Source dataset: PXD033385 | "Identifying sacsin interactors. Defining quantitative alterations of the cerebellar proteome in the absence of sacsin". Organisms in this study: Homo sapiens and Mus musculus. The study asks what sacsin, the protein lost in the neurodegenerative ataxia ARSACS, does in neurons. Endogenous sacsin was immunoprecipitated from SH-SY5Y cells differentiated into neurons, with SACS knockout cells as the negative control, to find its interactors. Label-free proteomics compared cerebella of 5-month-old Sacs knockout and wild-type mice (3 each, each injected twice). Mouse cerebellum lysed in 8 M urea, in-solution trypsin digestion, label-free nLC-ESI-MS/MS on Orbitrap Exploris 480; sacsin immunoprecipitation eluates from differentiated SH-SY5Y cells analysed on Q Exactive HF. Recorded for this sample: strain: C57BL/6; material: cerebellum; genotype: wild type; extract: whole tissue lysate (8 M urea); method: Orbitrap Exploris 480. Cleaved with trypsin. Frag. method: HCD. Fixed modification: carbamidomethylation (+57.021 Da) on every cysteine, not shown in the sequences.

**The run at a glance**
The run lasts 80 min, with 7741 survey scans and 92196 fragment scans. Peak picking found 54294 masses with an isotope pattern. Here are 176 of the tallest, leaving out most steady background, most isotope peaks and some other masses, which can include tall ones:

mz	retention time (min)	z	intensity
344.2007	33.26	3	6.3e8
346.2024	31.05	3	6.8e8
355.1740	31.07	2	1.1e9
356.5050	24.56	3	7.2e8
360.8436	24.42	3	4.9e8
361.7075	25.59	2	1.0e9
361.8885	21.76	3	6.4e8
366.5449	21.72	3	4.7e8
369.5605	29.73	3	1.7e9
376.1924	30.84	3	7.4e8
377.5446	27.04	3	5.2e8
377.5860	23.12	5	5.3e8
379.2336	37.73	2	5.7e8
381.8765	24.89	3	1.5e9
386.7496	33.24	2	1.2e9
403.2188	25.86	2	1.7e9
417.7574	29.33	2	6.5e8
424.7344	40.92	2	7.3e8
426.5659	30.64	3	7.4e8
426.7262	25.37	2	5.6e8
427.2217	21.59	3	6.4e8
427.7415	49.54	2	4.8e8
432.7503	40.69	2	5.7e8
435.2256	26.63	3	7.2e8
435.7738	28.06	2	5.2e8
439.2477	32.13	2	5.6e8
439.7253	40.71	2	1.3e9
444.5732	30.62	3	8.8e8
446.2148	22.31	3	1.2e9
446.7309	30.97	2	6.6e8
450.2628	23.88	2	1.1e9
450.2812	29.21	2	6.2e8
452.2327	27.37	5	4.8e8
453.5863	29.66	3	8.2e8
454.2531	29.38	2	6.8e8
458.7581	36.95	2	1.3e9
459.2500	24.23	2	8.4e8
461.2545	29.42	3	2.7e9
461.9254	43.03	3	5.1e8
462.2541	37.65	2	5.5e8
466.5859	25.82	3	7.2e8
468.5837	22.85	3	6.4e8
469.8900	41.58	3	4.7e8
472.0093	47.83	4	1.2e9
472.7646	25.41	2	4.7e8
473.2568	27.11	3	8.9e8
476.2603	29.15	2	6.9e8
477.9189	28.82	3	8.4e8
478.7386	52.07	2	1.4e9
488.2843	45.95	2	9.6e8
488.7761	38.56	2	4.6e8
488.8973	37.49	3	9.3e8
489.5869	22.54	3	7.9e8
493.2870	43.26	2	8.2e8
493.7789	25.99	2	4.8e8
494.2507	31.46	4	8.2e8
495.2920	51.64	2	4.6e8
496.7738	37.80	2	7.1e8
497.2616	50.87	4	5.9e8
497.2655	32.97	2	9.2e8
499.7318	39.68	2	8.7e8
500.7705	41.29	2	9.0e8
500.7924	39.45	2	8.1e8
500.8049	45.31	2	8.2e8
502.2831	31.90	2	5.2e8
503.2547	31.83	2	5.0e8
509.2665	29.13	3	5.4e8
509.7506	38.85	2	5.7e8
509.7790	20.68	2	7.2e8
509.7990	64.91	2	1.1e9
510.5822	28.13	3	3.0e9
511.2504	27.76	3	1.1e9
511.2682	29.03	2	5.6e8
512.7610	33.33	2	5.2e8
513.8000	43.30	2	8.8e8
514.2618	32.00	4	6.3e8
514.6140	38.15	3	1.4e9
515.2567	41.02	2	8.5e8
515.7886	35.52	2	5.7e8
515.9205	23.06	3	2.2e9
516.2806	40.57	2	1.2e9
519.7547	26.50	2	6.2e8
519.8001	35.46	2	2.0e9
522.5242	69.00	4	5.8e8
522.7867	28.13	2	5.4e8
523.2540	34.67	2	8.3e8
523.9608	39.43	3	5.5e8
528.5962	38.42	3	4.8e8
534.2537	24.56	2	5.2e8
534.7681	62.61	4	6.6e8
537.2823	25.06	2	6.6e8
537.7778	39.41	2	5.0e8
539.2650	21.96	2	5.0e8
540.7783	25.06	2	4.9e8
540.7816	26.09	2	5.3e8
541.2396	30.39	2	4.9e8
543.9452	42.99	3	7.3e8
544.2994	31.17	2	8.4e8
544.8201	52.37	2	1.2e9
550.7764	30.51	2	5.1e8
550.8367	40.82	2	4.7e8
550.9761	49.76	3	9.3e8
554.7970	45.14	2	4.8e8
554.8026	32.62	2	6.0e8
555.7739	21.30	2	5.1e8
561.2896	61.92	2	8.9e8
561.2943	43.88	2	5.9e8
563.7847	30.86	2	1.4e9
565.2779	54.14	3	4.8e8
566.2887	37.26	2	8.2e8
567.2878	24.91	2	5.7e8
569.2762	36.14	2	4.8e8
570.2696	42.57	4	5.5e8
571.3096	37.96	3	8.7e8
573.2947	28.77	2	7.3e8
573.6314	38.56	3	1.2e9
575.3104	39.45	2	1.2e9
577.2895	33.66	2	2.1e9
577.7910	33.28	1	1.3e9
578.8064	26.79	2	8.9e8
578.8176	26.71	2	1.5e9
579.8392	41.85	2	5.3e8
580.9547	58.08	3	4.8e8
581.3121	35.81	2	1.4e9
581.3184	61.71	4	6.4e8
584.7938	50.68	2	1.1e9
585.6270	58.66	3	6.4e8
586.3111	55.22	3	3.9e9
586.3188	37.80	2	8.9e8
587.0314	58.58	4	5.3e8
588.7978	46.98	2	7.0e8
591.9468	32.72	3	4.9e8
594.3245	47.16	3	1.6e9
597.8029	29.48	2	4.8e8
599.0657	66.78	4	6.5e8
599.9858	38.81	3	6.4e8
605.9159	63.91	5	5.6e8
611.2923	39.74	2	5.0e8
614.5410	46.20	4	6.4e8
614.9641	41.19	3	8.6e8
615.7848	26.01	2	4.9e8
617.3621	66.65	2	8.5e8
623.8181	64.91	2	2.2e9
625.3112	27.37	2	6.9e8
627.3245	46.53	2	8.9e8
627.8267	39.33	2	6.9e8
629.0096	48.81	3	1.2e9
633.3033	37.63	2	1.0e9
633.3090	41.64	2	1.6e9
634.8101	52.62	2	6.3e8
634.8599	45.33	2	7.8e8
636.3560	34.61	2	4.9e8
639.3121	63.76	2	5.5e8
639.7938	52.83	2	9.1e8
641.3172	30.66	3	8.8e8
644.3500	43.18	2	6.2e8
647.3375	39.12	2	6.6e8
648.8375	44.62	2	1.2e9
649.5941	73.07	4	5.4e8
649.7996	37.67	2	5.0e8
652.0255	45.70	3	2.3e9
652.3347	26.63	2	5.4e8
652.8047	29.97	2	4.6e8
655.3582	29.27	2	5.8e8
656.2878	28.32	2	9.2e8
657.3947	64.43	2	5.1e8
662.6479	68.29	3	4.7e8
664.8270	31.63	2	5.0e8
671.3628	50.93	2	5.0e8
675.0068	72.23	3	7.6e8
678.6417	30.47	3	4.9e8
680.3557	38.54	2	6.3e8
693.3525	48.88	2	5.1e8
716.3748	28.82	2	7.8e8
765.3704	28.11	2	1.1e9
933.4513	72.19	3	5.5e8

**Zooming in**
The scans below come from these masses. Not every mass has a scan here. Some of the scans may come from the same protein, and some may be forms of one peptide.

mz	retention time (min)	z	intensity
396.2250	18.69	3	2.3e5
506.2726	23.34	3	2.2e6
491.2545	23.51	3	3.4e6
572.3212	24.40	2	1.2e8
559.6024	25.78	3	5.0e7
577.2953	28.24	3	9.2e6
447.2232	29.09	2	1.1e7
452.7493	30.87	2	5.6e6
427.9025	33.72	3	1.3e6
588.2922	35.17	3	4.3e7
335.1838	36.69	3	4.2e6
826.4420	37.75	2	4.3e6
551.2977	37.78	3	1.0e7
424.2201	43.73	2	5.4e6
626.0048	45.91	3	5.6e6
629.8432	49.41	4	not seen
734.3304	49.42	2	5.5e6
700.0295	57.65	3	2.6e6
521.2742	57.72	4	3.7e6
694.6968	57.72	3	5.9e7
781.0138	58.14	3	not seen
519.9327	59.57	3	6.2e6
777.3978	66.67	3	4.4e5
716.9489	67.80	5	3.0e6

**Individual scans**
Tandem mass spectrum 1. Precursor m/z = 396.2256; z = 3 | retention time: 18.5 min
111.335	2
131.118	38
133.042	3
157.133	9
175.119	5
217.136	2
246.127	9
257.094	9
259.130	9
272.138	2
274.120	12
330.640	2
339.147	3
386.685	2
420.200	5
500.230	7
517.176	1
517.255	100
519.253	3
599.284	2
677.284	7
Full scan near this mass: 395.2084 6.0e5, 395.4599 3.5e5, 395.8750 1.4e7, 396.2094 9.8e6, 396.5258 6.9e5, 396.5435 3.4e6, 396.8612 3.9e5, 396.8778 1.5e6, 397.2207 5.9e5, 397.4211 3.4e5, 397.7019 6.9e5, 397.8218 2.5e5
Marked peaks: nothing assigned
Best hit: no peptide assigned

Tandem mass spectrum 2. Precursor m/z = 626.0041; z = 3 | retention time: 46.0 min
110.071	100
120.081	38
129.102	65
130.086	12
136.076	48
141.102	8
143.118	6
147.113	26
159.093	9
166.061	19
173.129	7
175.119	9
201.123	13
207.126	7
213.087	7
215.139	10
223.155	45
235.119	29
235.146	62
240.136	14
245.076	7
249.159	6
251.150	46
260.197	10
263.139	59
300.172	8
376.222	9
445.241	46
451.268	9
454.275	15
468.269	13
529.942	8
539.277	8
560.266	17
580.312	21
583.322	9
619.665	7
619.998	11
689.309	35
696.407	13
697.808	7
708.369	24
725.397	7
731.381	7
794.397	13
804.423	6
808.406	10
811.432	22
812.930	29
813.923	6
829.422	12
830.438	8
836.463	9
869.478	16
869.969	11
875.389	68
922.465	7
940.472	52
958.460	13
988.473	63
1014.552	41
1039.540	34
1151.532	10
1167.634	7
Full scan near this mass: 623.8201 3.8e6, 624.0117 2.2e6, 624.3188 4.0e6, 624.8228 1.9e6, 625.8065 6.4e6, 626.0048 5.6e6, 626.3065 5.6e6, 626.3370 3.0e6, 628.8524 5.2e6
Marked peaks: 110.071 Imm-H, 129.102 y1-H2O, 130.086 y1-NH3, 147.113 y1, 173.129 internal LS-CO, 201.123 internal LS, 223.155 a2, 245.076 internal ED, 251.150 b2, 260.197 y2, 451.268 b4, 454.275 y4, 468.269 b8(2+), 580.312 b5, 583.322 y5, 619.665 precursor-H2O(3+), 619.998 precursor-NH3(3+), 696.407 y6, 708.369 b6, 794.397 y7-NH3, 804.423 y14-NH3(2+), 808.406 b14(2+), 811.432 y7, 812.930 y14(2+), 836.463 b7, 869.478 y15(2+), 922.465 y8-H2O, 940.472 y8, 1039.540 y9, 1167.634 y10
Best hit: HLSLEQKVEDLEGHIK at M+1, 99%
Source protein: Early endosome antigen 1 (Eea1, Q8BL66)

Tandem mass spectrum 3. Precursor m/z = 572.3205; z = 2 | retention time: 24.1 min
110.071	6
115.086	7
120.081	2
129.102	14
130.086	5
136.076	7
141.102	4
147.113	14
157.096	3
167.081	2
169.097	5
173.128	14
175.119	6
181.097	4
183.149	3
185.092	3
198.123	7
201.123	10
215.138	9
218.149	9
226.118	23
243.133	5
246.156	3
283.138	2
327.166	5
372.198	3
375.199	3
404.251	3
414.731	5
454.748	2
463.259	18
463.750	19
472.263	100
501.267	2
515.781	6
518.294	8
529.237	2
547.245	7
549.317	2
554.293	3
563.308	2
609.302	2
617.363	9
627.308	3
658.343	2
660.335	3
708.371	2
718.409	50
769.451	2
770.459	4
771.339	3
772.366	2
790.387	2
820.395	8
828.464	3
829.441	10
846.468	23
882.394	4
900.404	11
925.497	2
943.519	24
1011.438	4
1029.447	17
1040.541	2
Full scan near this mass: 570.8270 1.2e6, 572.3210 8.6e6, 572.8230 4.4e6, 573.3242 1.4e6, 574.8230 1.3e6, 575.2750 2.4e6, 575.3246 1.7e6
Marked peaks: 129.102 y1-H2O, 130.086 y1-NH3, 147.113 y1, 157.096 internal SP-CO, 167.081 internal SP-H2O, 173.128 a2, 185.092 internal SP, 198.123 internal PQ-CO, 201.123 b2, 218.149 y2, 226.118 internal PQ, 327.166 internal PQT, 404.251 y4, 414.731 y8-H2O(2+), 463.259 y9-H2O(2+), 463.750 y9-NH3(2+), 472.263 y9(2+), 501.267 y5-NH3, 515.781 y10(2+), 518.294 y5, 617.363 y6, 627.308 internal PQTVNS, 718.409 y7, 828.464 y8-H2O, 829.441 y8-NH3, 846.468 y8, 943.519 y9
Best hit: LSPQTVNSVAK, 99%
Source protein: Sorcin (Sri, Q6P069)

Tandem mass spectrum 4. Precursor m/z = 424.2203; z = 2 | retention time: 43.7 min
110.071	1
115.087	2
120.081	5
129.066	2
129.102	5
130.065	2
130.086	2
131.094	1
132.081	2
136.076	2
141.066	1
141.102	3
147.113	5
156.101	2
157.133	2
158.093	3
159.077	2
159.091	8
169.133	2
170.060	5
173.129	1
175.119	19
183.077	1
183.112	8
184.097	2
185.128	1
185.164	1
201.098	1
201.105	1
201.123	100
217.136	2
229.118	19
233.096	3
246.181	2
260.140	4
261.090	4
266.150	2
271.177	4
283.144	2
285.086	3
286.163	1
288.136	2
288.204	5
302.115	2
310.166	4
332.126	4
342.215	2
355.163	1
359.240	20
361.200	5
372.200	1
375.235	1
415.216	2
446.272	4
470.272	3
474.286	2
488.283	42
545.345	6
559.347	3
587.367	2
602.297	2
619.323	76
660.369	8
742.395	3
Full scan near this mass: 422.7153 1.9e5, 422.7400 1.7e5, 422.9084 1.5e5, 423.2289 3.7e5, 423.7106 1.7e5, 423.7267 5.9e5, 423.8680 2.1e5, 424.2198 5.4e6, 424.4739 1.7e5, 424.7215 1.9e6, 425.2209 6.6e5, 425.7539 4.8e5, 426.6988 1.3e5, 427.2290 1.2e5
Marked peaks: 157.133 internal AI-CO, 158.093 y1-NH3, 175.119 y1, 185.128 internal AI, 201.123 a2, 229.118 b2, 233.096 internal ME-CO, 261.090 internal ME, 271.177 y2-NH3, 288.204 y2, 310.166 y5(2+), 332.126 internal MEA, 342.215 y3-NH3, 359.240 y3, 415.216 precursor-H2O(2+), 470.272 y4-H2O, 488.283 y4, 602.297 y5-NH3, 619.323 y5
Best hit: DLMEAIR, 95%
Source protein: Migration and invasion enhancer 1 (Mien1, Q9CQ86)

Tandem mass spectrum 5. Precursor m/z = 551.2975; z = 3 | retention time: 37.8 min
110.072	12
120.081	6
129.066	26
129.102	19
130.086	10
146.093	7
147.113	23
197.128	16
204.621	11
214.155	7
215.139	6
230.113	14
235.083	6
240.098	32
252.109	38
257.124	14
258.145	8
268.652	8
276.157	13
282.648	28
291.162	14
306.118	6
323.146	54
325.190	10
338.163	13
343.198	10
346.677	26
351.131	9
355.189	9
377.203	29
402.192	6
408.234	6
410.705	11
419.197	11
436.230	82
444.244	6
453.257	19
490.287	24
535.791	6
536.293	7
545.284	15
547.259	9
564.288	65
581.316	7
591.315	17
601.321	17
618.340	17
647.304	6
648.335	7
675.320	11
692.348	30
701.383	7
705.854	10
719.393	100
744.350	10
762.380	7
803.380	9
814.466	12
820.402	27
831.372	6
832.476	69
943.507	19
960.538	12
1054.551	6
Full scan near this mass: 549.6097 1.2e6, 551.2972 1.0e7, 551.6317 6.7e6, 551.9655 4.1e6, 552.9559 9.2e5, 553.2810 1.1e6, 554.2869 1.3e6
Marked peaks: 110.072 Imm-H, 129.102 y1-H2O, 130.086 y1-NH3, 147.113 y1, 197.128 internal LT-H2O, 215.139 internal LT, 230.113 internal TQ, 235.083 b2-NH3, 252.109 b2, 257.124 internal QQ, 258.145 y2-H2O, 276.157 y2, 282.648 b5(2+), 306.118 b3-NH3, 323.146 b3, 338.163 b6-NH3(2+), 343.198 internal QLT, 346.677 b6(2+), 377.203 y3, 402.192 b7-NH3(2+), 408.234 a4, 410.705 b7(2+), 436.230 b4, 444.244 internal TQLT, 490.287 y4, 535.791 y9-H2O(2+), 536.293 a5, 547.259 b5-NH3, 564.288 b5, 601.321 y5-NH3, 618.340 y5, 675.320 b6-NH3, 692.348 b6, 701.383 y6-H2O, 719.393 y6, 803.380 b7-NH3, 814.466 y7-H2O, 820.402 b7, 832.476 y7, 943.507 y8-NH3, 960.538 y8
Best hit: NHALQQQLTQLTEK, 99%
Source protein: Early endosome antigen 1 (Eea1, Q8BL66)

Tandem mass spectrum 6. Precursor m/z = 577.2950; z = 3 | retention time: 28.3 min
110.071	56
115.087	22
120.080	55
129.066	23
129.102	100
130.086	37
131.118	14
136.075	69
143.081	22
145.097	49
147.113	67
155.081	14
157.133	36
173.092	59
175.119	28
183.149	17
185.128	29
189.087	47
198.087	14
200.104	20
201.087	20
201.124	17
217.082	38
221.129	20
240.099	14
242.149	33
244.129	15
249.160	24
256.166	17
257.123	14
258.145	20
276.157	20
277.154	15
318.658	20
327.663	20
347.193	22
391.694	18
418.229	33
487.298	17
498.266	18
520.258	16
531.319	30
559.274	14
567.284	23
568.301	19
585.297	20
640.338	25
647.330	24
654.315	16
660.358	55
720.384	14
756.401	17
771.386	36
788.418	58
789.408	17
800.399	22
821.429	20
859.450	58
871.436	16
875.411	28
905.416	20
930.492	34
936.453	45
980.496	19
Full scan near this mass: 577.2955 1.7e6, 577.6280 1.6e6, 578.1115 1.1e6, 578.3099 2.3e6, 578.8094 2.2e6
Marked peaks: 129.102 y1-H2O, 130.086 y1-NH3, 147.113 y1, 242.149 b2, 256.166 internal LAA, 258.145 y2-H2O, 276.157 y2, 347.193 y3, 418.229 y4, 498.266 b4, 531.319 y5, 567.284 b5-H2O, 585.297 b5, 654.315 b6-H2O, 660.358 y6, 771.386 y7-NH3, 788.418 y7, 800.399 b7, 859.450 y8, 871.436 b8, 930.492 y9
Best hit: LQQQSSQAAQELAAEK, 99%
Source protein: Early endosome antigen 1 (Eea1, Q8BL66)

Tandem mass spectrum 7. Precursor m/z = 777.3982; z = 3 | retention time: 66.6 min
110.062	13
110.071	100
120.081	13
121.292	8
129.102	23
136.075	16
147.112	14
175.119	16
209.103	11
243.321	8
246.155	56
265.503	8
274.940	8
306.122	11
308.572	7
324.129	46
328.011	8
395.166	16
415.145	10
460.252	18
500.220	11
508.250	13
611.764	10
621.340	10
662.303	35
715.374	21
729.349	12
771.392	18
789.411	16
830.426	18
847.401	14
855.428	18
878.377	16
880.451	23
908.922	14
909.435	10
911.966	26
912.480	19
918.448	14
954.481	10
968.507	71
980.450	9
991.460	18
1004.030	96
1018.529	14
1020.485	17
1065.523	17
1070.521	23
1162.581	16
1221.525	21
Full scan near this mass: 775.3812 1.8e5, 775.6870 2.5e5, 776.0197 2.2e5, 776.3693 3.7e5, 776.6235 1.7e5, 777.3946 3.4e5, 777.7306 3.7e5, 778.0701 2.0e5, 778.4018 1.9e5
Marked peaks: 110.071 Imm-H, 120.081 Imm-F, 136.075 Imm-Y, 175.119 y1, 209.103 internal AH, 246.155 y2, 306.122 b3-H2O, 324.129 b3, 395.166 b4, 460.252 y4, 508.250 b5, 621.340 b6, 715.374 y18(3+), 771.392 b13(2+), 789.411 y7, 855.428 y14(2+), 911.966 y15(2+), 918.448 y8, 968.507 y16(2+), 1004.030 y17(2+), 1065.523 y9, 1162.581 y10
Best hit: DAHALIYRDLPFETLDVDAR, 99%
Source protein: Large ribosomal subunit protein mL39 (Mrpl39, Q9JKF7)

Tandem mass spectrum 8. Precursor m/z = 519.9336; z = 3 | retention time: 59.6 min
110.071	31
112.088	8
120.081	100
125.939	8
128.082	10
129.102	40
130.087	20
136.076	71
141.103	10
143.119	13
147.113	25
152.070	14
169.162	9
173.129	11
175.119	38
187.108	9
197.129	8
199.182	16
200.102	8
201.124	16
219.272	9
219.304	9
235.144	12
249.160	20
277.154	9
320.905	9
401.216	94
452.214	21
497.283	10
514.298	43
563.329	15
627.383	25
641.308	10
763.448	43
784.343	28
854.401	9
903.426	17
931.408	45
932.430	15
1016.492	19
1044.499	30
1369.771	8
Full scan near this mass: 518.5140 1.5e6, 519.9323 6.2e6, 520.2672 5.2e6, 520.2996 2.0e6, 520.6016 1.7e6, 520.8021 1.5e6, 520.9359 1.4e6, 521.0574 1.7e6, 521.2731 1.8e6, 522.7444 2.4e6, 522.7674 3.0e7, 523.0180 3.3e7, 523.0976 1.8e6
Marked peaks: 112.088 Imm-R-NH3, 120.081 Imm-F, 136.076 Imm-Y, 175.119 y1, 401.216 y3, 514.298 y4, 627.383 y5, 784.343 b6, 931.408 b7, 1044.499 b8
Best hit: YMREFGFIIPER, 90%
Source protein: 5-oxoprolinase (Oplah, Q8K010)

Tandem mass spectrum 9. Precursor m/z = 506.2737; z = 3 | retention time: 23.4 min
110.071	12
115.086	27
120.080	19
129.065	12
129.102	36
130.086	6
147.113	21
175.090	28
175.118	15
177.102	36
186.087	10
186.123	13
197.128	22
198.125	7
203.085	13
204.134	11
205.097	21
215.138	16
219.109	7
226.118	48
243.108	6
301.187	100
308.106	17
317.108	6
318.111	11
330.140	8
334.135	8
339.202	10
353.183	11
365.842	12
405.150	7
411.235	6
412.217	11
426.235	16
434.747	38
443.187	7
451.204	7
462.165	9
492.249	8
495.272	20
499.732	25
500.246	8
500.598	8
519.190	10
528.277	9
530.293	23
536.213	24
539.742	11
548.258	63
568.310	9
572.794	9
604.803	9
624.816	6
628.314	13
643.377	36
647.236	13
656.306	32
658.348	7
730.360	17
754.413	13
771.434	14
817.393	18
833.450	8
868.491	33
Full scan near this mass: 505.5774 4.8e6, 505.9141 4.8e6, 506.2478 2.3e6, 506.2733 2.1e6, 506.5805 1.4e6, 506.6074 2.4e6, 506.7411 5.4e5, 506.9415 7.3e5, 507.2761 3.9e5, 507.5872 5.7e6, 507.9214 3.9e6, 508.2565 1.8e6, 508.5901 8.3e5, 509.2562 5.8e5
Marked peaks: 175.118 y1, 492.249 y4, 495.272 y8(2+), 500.598 precursor-NH3(3+), 528.277 b4
Best hit: LREELREVESTR, 90%
Source protein: Early endosome antigen 1 (Eea1, Q8BL66)
Looks chimeric with: MADSGGQPQLTQPGK (3+, m/z 505.58): 147.113 y1, 203.085 b2, 204.134 y2, 301.187 y3, 318.111 b3, 462.165 b5, 519.190 b6, 530.293 y5, 643.377 y6, 771.434 y7, 868.491 y8

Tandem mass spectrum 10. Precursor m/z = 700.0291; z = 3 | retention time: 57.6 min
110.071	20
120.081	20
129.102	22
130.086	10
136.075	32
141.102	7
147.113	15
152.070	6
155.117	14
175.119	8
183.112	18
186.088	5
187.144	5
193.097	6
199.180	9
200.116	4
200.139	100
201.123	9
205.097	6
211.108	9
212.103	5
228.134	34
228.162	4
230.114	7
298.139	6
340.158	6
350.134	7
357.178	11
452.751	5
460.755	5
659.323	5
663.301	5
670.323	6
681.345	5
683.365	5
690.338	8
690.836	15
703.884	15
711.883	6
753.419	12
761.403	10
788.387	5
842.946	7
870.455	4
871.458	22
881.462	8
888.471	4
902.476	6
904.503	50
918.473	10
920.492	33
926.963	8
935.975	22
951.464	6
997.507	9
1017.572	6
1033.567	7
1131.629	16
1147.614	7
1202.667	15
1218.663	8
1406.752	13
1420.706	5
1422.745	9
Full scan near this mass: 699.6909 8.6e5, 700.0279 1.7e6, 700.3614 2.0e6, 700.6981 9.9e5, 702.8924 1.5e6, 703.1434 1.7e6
Marked peaks: nothing assigned
Best hit: no peptide assigned

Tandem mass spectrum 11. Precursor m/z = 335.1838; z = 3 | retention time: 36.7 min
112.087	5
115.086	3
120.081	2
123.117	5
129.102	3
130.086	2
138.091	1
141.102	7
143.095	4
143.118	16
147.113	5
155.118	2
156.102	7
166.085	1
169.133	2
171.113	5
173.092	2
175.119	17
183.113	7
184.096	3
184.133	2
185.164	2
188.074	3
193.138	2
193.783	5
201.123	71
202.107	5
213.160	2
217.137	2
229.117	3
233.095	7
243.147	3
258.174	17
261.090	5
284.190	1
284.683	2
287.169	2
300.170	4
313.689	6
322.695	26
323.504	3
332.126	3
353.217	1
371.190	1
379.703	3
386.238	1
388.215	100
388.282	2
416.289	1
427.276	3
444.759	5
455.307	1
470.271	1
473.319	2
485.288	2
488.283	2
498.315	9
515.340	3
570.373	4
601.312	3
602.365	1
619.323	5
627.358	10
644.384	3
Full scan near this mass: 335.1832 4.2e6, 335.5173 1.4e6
Against scan 4, the neutral mass is about 156.10 Da heavier. The peaks in common include scan 4's b2 and y1. Moved by the same mass, divided by the ion's charge: that scan's y3 to 515.340 (y4 here), y4 to 644.384 (y5 here), y5(2+) to 388.215 (y6(2+) here).
Marked peaks: 112.087 Imm-R-NH3, 175.119 y1, 201.123 a2, 229.117 b2, 233.095 internal ME-CO, 258.174 y4(2+), 261.090 internal ME, 313.689 y5-H2O(2+), 322.695 y5(2+), 332.126 internal MEA, 379.703 y6-NH3(2+), 388.215 y6(2+), 427.276 y3-NH3, 444.759 y7(2+), 470.271 internal EAIR, 498.315 y4-NH3, 515.340 y4, 627.358 y5-NH3, 644.384 y5
Best hit: DLMEAIRR, 99%
Source protein: Migration and invasion enhancer 1 (Mien1, Q9CQ86)

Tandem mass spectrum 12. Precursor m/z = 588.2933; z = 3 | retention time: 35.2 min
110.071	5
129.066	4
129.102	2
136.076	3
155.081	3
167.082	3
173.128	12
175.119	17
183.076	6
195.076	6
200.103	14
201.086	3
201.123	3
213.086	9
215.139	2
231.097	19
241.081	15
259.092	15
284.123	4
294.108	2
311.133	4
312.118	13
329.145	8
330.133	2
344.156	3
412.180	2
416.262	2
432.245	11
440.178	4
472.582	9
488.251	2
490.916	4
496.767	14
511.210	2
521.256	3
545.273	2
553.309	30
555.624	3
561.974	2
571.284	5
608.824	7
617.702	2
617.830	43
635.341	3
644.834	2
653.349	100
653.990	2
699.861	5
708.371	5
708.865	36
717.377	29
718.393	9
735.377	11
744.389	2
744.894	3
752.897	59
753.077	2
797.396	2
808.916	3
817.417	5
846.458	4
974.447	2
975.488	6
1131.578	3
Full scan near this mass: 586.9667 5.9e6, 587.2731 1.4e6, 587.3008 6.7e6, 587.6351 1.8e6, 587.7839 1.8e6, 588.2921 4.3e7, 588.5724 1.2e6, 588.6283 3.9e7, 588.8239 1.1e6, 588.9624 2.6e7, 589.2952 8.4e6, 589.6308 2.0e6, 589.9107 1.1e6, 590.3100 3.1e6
Marked peaks: 136.076 Imm-Y, 175.119 y1, 183.076 internal EA-H2O, 200.103 internal AQ, 201.086 internal EA, 231.097 a2, 241.081 b2-H2O, 259.092 b2, 311.133 internal EAQ-H2O, 312.118 b3-H2O, 329.145 internal EAQ, 330.133 b3, 416.262 y3, 432.245 y6(2+), 440.178 b4-H2O, 488.251 y7-NH3(2+), 496.767 y7(2+), 511.210 b5-H2O, 553.309 y8(2+), 608.824 y9-H2O(2+), 617.830 y9(2+), 644.834 y10-NH3(2+), 653.349 y10(2+), 708.371 y11-H2O(2+), 708.865 y11-NH3(2+), 717.377 y11(2+), 718.393 y5-NH3, 744.389 y12-NH3(2+), 744.894 y12-NH3(2+)+i, 752.897 y12(2+), 817.417 y13(2+), 846.458 y6-NH3
Best hit: EEAQAEIEQYRLQR, 99%
Source protein: V-type proton ATPase subunit G 1 (Atp6v1g1, Q9CR51)

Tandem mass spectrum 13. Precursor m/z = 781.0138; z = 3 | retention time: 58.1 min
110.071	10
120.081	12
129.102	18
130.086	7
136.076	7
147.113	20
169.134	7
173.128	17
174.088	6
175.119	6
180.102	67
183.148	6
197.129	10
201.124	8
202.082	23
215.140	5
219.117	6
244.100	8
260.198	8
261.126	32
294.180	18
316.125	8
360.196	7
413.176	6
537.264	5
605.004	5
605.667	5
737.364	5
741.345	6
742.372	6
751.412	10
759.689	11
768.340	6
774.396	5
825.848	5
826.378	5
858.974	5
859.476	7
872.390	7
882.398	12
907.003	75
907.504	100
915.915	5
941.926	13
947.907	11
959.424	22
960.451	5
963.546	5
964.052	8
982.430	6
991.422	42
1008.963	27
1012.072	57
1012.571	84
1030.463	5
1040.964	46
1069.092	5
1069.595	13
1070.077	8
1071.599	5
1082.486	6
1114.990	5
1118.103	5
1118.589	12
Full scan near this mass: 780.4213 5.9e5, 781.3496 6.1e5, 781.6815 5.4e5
Marked peaks: 120.081 Imm-F, 129.102 y1-H2O, 130.086 y1-NH3, 147.113 y1, 197.129 b2-CH4SO, 261.126 b2, 294.180 y2, 360.196 b3, 537.264 y4, 741.345 y6, 768.340 y13(2+), 825.848 y14(2+), 872.390 y7, 882.398 y15(2+), 915.915 y16-CH4SO(2+), 947.907 y16(2+), 959.424 y17-CH4SO(2+), 982.430 y17-H2O(2+), 991.422 y17(2+), 1008.963 y18-CH4SO(2+), 1030.463 y9, 1040.964 y18(2+)
Best hit: LM[+15.9949]VSMLDRDM[+15.9949]SGTMGFNEFK, 98%
Source protein: Sorcin (Sri, Q6P069)

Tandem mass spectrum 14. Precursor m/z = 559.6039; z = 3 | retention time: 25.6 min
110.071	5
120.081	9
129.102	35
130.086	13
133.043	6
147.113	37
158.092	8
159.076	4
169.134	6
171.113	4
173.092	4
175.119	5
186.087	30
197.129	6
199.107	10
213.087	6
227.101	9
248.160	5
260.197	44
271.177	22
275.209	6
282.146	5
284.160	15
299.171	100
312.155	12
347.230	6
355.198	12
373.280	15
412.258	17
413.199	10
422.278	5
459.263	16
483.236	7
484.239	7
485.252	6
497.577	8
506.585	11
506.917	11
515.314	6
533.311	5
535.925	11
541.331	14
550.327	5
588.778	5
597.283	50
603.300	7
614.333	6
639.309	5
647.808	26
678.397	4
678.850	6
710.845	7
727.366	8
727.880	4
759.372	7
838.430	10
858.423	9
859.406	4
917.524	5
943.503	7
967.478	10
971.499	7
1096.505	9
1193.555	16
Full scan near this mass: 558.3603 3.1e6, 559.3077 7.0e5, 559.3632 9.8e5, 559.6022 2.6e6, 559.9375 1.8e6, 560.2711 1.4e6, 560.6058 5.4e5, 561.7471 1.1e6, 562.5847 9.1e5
Marked peaks: 120.081 Imm-F, 129.102 y1-H2O, 130.086 y1-NH3, 133.043 Imm-C(cam), 147.113 y1, 159.076 a2, 275.209 y2, 312.155 internal DT[-18.0106]L, 422.278 y3, 484.239 b5, 533.311 y4-NH3, 535.925 y13(3+), 550.327 y4, 588.778 y9-NH3(2+), 597.283 y9(2+), 647.808 y10(2+), 678.397 y5, 838.430 y6, 967.478 y7, 1096.505 y8, 1193.555 y9
Best hit: ADT[-18.0106]LTPEECQQFKK, 60%; or AD[-18.0106]TLTPEECQQFKK, 25%
These differ only in where the modification sits.
Source protein: Septin-7 (Septin7, O55131)

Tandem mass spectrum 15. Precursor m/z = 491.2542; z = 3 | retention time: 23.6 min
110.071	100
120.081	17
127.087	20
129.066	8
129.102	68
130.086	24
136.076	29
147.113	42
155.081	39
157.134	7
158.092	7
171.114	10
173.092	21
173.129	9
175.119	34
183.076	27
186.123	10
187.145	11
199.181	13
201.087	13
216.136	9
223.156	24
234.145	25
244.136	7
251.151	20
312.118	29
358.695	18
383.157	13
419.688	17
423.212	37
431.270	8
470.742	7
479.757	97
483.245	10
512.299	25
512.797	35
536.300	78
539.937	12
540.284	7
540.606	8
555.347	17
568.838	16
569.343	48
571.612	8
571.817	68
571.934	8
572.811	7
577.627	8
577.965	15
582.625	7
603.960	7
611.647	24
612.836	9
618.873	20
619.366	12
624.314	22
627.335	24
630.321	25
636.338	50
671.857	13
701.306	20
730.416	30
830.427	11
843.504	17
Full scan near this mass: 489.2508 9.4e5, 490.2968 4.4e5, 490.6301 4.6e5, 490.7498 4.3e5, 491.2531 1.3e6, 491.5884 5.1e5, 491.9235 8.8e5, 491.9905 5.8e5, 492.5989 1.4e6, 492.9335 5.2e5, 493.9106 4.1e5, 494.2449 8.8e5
Marked peaks: 158.092 y1-NH3, 173.092 a2, 175.119 y1, 183.076 b2-H2O, 201.087 b2, 312.118 b3-H2O, 358.695 y6(2+), 383.157 b4-H2O, 423.212 y7(2+), 479.757 y8(2+), 536.300 y9(2+), 540.284 b10-H2O(2+), 571.817 y10(2+), 627.335 b6, 636.338 y11(2+), 671.857 y12(2+)
Best hit: EAEALIERGQAER, 99%
Source protein: Vacuolar protein sorting-associated protein 52 homolog (Vps52, Q8C754)

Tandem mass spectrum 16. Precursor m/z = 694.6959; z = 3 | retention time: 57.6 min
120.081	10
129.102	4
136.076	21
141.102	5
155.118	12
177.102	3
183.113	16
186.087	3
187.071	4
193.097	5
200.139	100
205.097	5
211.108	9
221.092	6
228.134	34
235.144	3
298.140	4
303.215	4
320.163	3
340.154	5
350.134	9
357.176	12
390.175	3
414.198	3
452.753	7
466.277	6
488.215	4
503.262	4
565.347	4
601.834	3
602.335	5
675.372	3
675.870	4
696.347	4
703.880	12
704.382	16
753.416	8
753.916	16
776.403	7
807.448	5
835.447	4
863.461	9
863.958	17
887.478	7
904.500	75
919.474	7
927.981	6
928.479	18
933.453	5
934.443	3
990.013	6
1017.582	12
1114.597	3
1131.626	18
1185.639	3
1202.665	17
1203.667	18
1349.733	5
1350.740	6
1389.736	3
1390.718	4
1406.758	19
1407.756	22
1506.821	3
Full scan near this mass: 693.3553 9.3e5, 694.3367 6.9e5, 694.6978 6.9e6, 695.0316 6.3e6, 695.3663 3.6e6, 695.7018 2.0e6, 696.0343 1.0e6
Marked peaks: 120.081 Imm-F, 129.102 y1-H2O, 136.076 Imm-Y, 177.102 internal GF-CO, 186.087 internal AN, 187.071 internal EG, 193.097 internal GY-CO, 200.139 a2, 205.097 internal GF, 211.108 b2-NH3, 221.092 internal GY, 228.134 b2, 303.215 y2, 320.163 internal GYV, 340.154 b3-NH3, 350.134 internal EGY, 357.176 b3, 390.175 internal GFAN, 414.198 b4, 452.753 y7(2+), 466.277 y3, 565.347 y4, 601.834 y10(2+), 675.372 y11(2+), 675.870 y11(2+)+i, 703.880 y12(2+), 704.382 y12(2+)+i, 753.416 y13(2+), 807.448 y6, 863.461 y15(2+), 863.958 y15(2+)+i, 887.478 y7-NH3, 904.500 y7, 919.474 y16-NH3(2+), 927.981 y16(2+), 933.453 b9-H2O, 1017.582 y8, 1114.597 y9-NH3, 1131.626 y9, 1185.639 y10-NH3, 1202.665 y10, 1203.667 y10+i, 1349.733 y11, 1350.740 y11+i, 1389.736 y12-NH3, 1406.758 y12, 1407.756 y12+i
Best hit: NLEGYVGFANLPNQVYRK, 99%
Source protein: Septin-7 (Septin7, O55131)

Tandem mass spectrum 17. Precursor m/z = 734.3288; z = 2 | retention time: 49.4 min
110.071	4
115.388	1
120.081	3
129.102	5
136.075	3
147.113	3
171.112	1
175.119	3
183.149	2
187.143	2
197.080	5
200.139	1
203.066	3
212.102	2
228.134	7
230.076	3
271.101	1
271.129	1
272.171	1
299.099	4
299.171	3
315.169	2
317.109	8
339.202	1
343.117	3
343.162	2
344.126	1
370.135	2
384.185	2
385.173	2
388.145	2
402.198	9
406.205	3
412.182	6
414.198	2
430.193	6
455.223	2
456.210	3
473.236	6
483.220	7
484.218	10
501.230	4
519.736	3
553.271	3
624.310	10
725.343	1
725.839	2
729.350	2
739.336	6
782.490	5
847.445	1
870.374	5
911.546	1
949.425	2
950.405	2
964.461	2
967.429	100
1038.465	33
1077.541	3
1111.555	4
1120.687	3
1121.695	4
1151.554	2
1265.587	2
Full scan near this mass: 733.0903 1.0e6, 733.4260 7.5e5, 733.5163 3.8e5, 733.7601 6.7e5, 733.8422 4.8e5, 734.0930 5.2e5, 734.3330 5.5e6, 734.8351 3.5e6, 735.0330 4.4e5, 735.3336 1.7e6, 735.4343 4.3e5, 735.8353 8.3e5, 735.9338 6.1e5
Marked peaks: 120.081 Imm-F, 171.112 internal GL, 175.119 y1, 203.066 b2, 228.134 internal GGL, 230.076 internal DGG, 299.099 b4-H2O, 299.171 internal GGLA, 317.109 b4, 339.202 internal GLAP, 343.162 internal DGGL, 344.126 internal PMD, 402.198 a5, 406.205 y4, 412.182 b5-H2O, 430.193 b5, 473.236 a6, 483.220 b6-H2O, 484.218 y9(2+), 501.230 b6, 519.736 y10(2+), 553.271 y5, 624.310 y6, 739.336 y7, 870.374 y8, 949.425 y9-H2O, 950.405 y9-NH3, 967.429 y9, 1038.465 y10, 1151.554 y11, 1265.587 y13
Best hit: SDGGLAPMDAFSGSR, 99%
Source protein: 5-oxoprolinase (Oplah, Q8K010)

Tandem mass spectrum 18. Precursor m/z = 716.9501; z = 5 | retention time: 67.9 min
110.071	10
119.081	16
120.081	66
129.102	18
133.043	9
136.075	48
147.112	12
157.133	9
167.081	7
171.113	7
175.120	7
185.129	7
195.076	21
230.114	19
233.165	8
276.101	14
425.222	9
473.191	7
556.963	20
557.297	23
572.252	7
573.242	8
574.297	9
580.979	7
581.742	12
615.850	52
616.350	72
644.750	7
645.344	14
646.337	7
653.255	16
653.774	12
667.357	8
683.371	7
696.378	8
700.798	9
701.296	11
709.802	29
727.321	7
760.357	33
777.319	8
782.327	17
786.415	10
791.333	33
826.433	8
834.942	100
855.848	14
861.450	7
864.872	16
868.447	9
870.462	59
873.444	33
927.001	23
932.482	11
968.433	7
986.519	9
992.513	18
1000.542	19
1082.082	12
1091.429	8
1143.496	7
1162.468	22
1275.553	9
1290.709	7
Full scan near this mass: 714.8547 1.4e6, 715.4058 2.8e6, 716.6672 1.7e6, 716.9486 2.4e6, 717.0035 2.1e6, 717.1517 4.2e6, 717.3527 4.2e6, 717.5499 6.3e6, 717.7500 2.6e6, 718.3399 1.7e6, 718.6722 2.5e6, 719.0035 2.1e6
Marked peaks: 110.071 Imm-H, 120.081 Imm-F, 129.102 y1-H2O, 133.043 Imm-C(cam), 136.075 Imm-Y, 147.112 y1, 157.133 internal IA-CO, 171.113 internal GL, 185.129 internal IA, 276.101 b2, 425.222 y3, 556.963 y15(3+), 557.297 y15(3+)+i, 573.242 b9(2+), 644.750 b10-NH3(2+), 653.255 b10(2+), 700.798 b11-H2O(2+), 701.296 b11-NH3(2+), 709.802 b11(2+), 782.327 b12-H2O(2+), 786.415 y14(2+), 791.333 b12(2+), 826.433 y15-NH3(2+), 834.942 y15(2+), 861.450 y16-H2O(2+), 864.872 b13(2+), 870.462 y16(2+), 927.001 y17(2+), 968.433 b8-NH3, 992.513 y8, 1000.542 y18(2+), 1290.709 y11
Best hit: QM[+15.9949]PDNRVQCCLYFIAPSGHGLKPLDIEFMK, 90%
Source protein: Septin-7 (Septin7, O55131)

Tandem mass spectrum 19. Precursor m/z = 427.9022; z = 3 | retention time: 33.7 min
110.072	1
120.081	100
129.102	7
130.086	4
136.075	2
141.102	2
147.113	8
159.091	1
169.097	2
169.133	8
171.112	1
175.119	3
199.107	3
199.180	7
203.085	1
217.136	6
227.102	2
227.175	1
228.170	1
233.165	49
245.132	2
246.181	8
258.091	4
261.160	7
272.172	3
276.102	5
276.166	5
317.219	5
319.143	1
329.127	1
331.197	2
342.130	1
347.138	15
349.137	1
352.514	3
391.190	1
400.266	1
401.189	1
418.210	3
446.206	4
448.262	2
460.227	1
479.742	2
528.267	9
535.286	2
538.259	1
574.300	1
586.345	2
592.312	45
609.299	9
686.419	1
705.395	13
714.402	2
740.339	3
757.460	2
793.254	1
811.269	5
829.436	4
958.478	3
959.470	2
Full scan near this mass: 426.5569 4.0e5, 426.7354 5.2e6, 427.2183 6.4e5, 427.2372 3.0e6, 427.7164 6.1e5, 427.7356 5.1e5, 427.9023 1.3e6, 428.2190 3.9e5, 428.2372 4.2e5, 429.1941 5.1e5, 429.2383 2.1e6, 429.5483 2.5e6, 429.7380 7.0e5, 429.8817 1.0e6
Marked peaks: 159.091 Imm-W, 175.119 y1, 199.180 a2, 227.175 b2, 272.172 y2, 352.514 y8(3+), 400.266 y3, 479.742 y7(2+), 528.267 y8(2+), 586.345 y4, 714.402 y5, 829.436 y6, 958.478 y7
Best hit: LLPEDQWKPR, 90%
Source protein: Isoform 2 of DIS3-like exonuclease 2 (Dis3l2, Q8CI75-2)
Looks chimeric with: FLGSMAVK (2+, m/z 426.74): 147.113 y1, 246.181 y2, 261.160 b2, 317.219 y3, 448.262 y4, 535.286 y5, 592.312 y6, 705.395 y7

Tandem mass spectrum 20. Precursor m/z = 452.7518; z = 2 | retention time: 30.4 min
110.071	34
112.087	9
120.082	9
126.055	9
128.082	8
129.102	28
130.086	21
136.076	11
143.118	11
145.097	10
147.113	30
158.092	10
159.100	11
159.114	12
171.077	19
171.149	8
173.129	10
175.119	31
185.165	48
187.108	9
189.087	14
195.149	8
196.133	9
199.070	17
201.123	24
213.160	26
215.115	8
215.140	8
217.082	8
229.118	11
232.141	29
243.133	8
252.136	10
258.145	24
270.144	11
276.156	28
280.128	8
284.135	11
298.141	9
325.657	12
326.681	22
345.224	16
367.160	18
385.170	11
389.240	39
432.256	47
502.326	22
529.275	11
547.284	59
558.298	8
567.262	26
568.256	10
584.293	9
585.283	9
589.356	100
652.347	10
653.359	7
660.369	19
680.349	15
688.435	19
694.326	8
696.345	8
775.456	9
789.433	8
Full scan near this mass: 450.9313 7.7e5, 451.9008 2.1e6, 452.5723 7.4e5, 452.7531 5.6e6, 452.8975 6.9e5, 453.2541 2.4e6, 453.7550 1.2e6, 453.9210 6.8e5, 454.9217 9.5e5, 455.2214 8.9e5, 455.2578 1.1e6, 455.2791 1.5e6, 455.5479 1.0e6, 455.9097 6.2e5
Marked peaks: 129.102 y1-H2O, 130.086 y1-NH3, 147.113 y1, 189.087 a2, 199.070 b2-H2O, 217.082 b2, 258.145 y2-H2O, 276.156 y2, 298.141 b3-H2O, 385.170 b4-H2O, 389.240 y3, 502.326 y4, 589.356 y5, 775.456 y7
Best hit: ESVSLLEK, 99%
Source protein: Early endosome antigen 1 (Eea1, Q8BL66)

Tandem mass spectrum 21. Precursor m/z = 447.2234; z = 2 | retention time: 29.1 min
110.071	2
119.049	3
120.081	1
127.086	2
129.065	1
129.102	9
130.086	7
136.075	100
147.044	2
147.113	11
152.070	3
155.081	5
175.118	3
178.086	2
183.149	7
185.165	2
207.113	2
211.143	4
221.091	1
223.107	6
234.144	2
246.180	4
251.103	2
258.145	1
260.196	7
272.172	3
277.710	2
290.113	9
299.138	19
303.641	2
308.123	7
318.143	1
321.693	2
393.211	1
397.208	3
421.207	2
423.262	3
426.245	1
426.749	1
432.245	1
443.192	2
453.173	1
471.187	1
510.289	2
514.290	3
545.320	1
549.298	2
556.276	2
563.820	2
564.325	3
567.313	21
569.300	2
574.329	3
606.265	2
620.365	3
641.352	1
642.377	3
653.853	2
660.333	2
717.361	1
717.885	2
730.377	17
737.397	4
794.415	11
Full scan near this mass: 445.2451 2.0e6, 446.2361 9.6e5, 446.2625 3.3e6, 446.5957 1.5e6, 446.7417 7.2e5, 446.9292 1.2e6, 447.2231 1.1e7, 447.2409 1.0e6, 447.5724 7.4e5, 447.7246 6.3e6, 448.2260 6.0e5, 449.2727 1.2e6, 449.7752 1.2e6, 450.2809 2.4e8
Marked peaks: 129.102 y1-H2O, 130.086 y1-NH3, 136.075 Imm-Y, 147.113 y1, 221.091 internal YG, 223.107 internal SY-CO, 251.103 internal SY, 260.196 y2, 290.113 internal YGS-H2O, 299.138 a2, 308.123 internal YGS, 421.207 internal GSYL, 423.262 y3, 443.192 a4, 453.173 b4-H2O, 471.187 b4, 510.289 y4, 549.298 y5-H2O, 567.313 y5, 730.377 y6
Best hit: YYGSYLK, 99%
Source protein: Serine/threonine-protein kinase 24 (Stk24, Q99KH8) (or a close relative)

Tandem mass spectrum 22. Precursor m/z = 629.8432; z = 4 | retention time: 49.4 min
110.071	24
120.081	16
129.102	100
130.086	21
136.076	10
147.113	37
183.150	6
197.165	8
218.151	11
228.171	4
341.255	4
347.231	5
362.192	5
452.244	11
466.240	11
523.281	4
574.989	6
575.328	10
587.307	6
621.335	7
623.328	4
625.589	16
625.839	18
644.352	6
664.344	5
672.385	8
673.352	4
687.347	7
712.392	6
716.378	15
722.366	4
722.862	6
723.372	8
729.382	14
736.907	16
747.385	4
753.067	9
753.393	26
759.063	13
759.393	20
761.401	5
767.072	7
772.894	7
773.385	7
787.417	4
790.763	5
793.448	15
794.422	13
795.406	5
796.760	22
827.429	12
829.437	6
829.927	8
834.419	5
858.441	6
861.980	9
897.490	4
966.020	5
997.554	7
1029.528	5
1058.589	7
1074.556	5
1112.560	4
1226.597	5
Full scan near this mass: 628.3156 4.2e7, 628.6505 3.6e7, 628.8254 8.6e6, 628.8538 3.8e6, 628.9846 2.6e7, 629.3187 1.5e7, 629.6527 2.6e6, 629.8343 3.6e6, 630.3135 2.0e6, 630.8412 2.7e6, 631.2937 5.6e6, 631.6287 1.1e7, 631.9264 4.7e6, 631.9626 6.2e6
Marked peaks: 110.071 Imm-H, 129.102 y1-H2O, 130.086 y1-NH3, 147.113 y1, 218.151 y2, 362.192 b6(2+), 466.240 b8(2+), 574.989 y15(3+), 575.328 y15(3+)+i, 587.307 b10(2+), 625.589 precursor-NH3(4+), 625.839 precursor-NH3(4+)+i, 644.352 y17(3+), 664.344 b12-H2O(2+), 672.385 y12(2+), 673.352 b12(2+), 716.378 y19(3+), 723.372 b6, 729.382 b19(3+), 736.907 y13(2+), 759.063 y20(3+), 759.393 y20(3+)+i, 767.072 b20(3+), 790.763 b21(3+), 793.448 y14(2+), 794.422 b7, 796.760 y21(3+), 861.980 y15(2+), 897.490 y16(2+), 966.020 y17(2+), 1058.589 y9
Best hit: KLQSEHAHLEATINQLRSELAK, 99%
Source protein: Early endosome antigen 1 (Eea1, Q8BL66)

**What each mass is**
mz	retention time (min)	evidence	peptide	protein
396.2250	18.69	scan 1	not assigned	-
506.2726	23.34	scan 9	LREELREVESTR	Eea1
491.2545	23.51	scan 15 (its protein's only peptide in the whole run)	EAEALIERGQAER	Vps52 (rests on one peptide)
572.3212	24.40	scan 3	LSPQTVNSVAK	Sri
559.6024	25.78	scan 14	ADT[-18.0106]LTPEECQQFKK (site uncertain)	Septin7
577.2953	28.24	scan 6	LQQQSSQAAQELAAEK	Eea1
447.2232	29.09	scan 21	YYGSYLK	Stk24 (or a close relative)
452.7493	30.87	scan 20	ESVSLLEK	Eea1
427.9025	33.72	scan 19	LLPEDQWKPR	Dis3l2
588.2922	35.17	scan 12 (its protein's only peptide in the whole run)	EEAQAEIEQYRLQR	Atp6v1g1 (rests on one peptide)
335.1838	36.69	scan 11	DLMEAIRR	Mien1
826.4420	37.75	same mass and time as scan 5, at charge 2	NHALQQQLTQLTEK	Eea1
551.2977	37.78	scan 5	NHALQQQLTQLTEK	Eea1
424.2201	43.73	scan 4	DLMEAIR	Mien1
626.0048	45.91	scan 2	HLSLEQKVEDLEGHIK at M+1	Eea1
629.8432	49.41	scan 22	KLQSEHAHLEATINQLRSELAK	Eea1
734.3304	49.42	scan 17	SDGGLAPMDAFSGSR	Oplah
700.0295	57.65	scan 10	not assigned	-
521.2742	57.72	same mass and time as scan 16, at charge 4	NLEGYVGFANLPNQVYRK	Septin7
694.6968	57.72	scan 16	NLEGYVGFANLPNQVYRK	Septin7
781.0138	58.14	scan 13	LM[+15.9949]VSMLDRDM[+15.9949]SGTMGFNEFK	Sri
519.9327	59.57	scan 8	YMREFGFIIPER	Oplah
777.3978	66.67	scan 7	DAHALIYRDLPFETLDVDAR	Mrpl39
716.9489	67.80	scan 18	QM[+15.9949]PDNRVQCCLYFIAPSGHGLKPLDIEFMK	Septin7

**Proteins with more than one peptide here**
- Scans 2, 5, 6, 9, 20 and 22: 6 peptides of Early endosome antigen 1 (Eea1, Q8BL66). These scans cover residues 257-278, 377-388, 537-544, 570-583, 718-733 and 996-1011 of its 1411 residues.
- Scans 3 and 13: 2 peptides of Sorcin (Sri, Q6P069). These scans cover residues 77-96 and 136-146 of its 198 residues.
- Scans 4 and 11: 2 peptides of Migration and invasion enhancer 1 (Mien1, Q9CQ86). These scans cover residues 88-95 of its 115 residues.
- Scans 8 and 17: 2 peptides of 5-oxoprolinase (Oplah, Q8K010). These scans cover residues 270-284 and 616-627 of its 1288 residues.
- Scans 14, 16 and 18: 3 peptides of Septin-7 (Septin7, O55131). These scans cover residues 25-42, 151-180 and 195-208 of its 436 residues.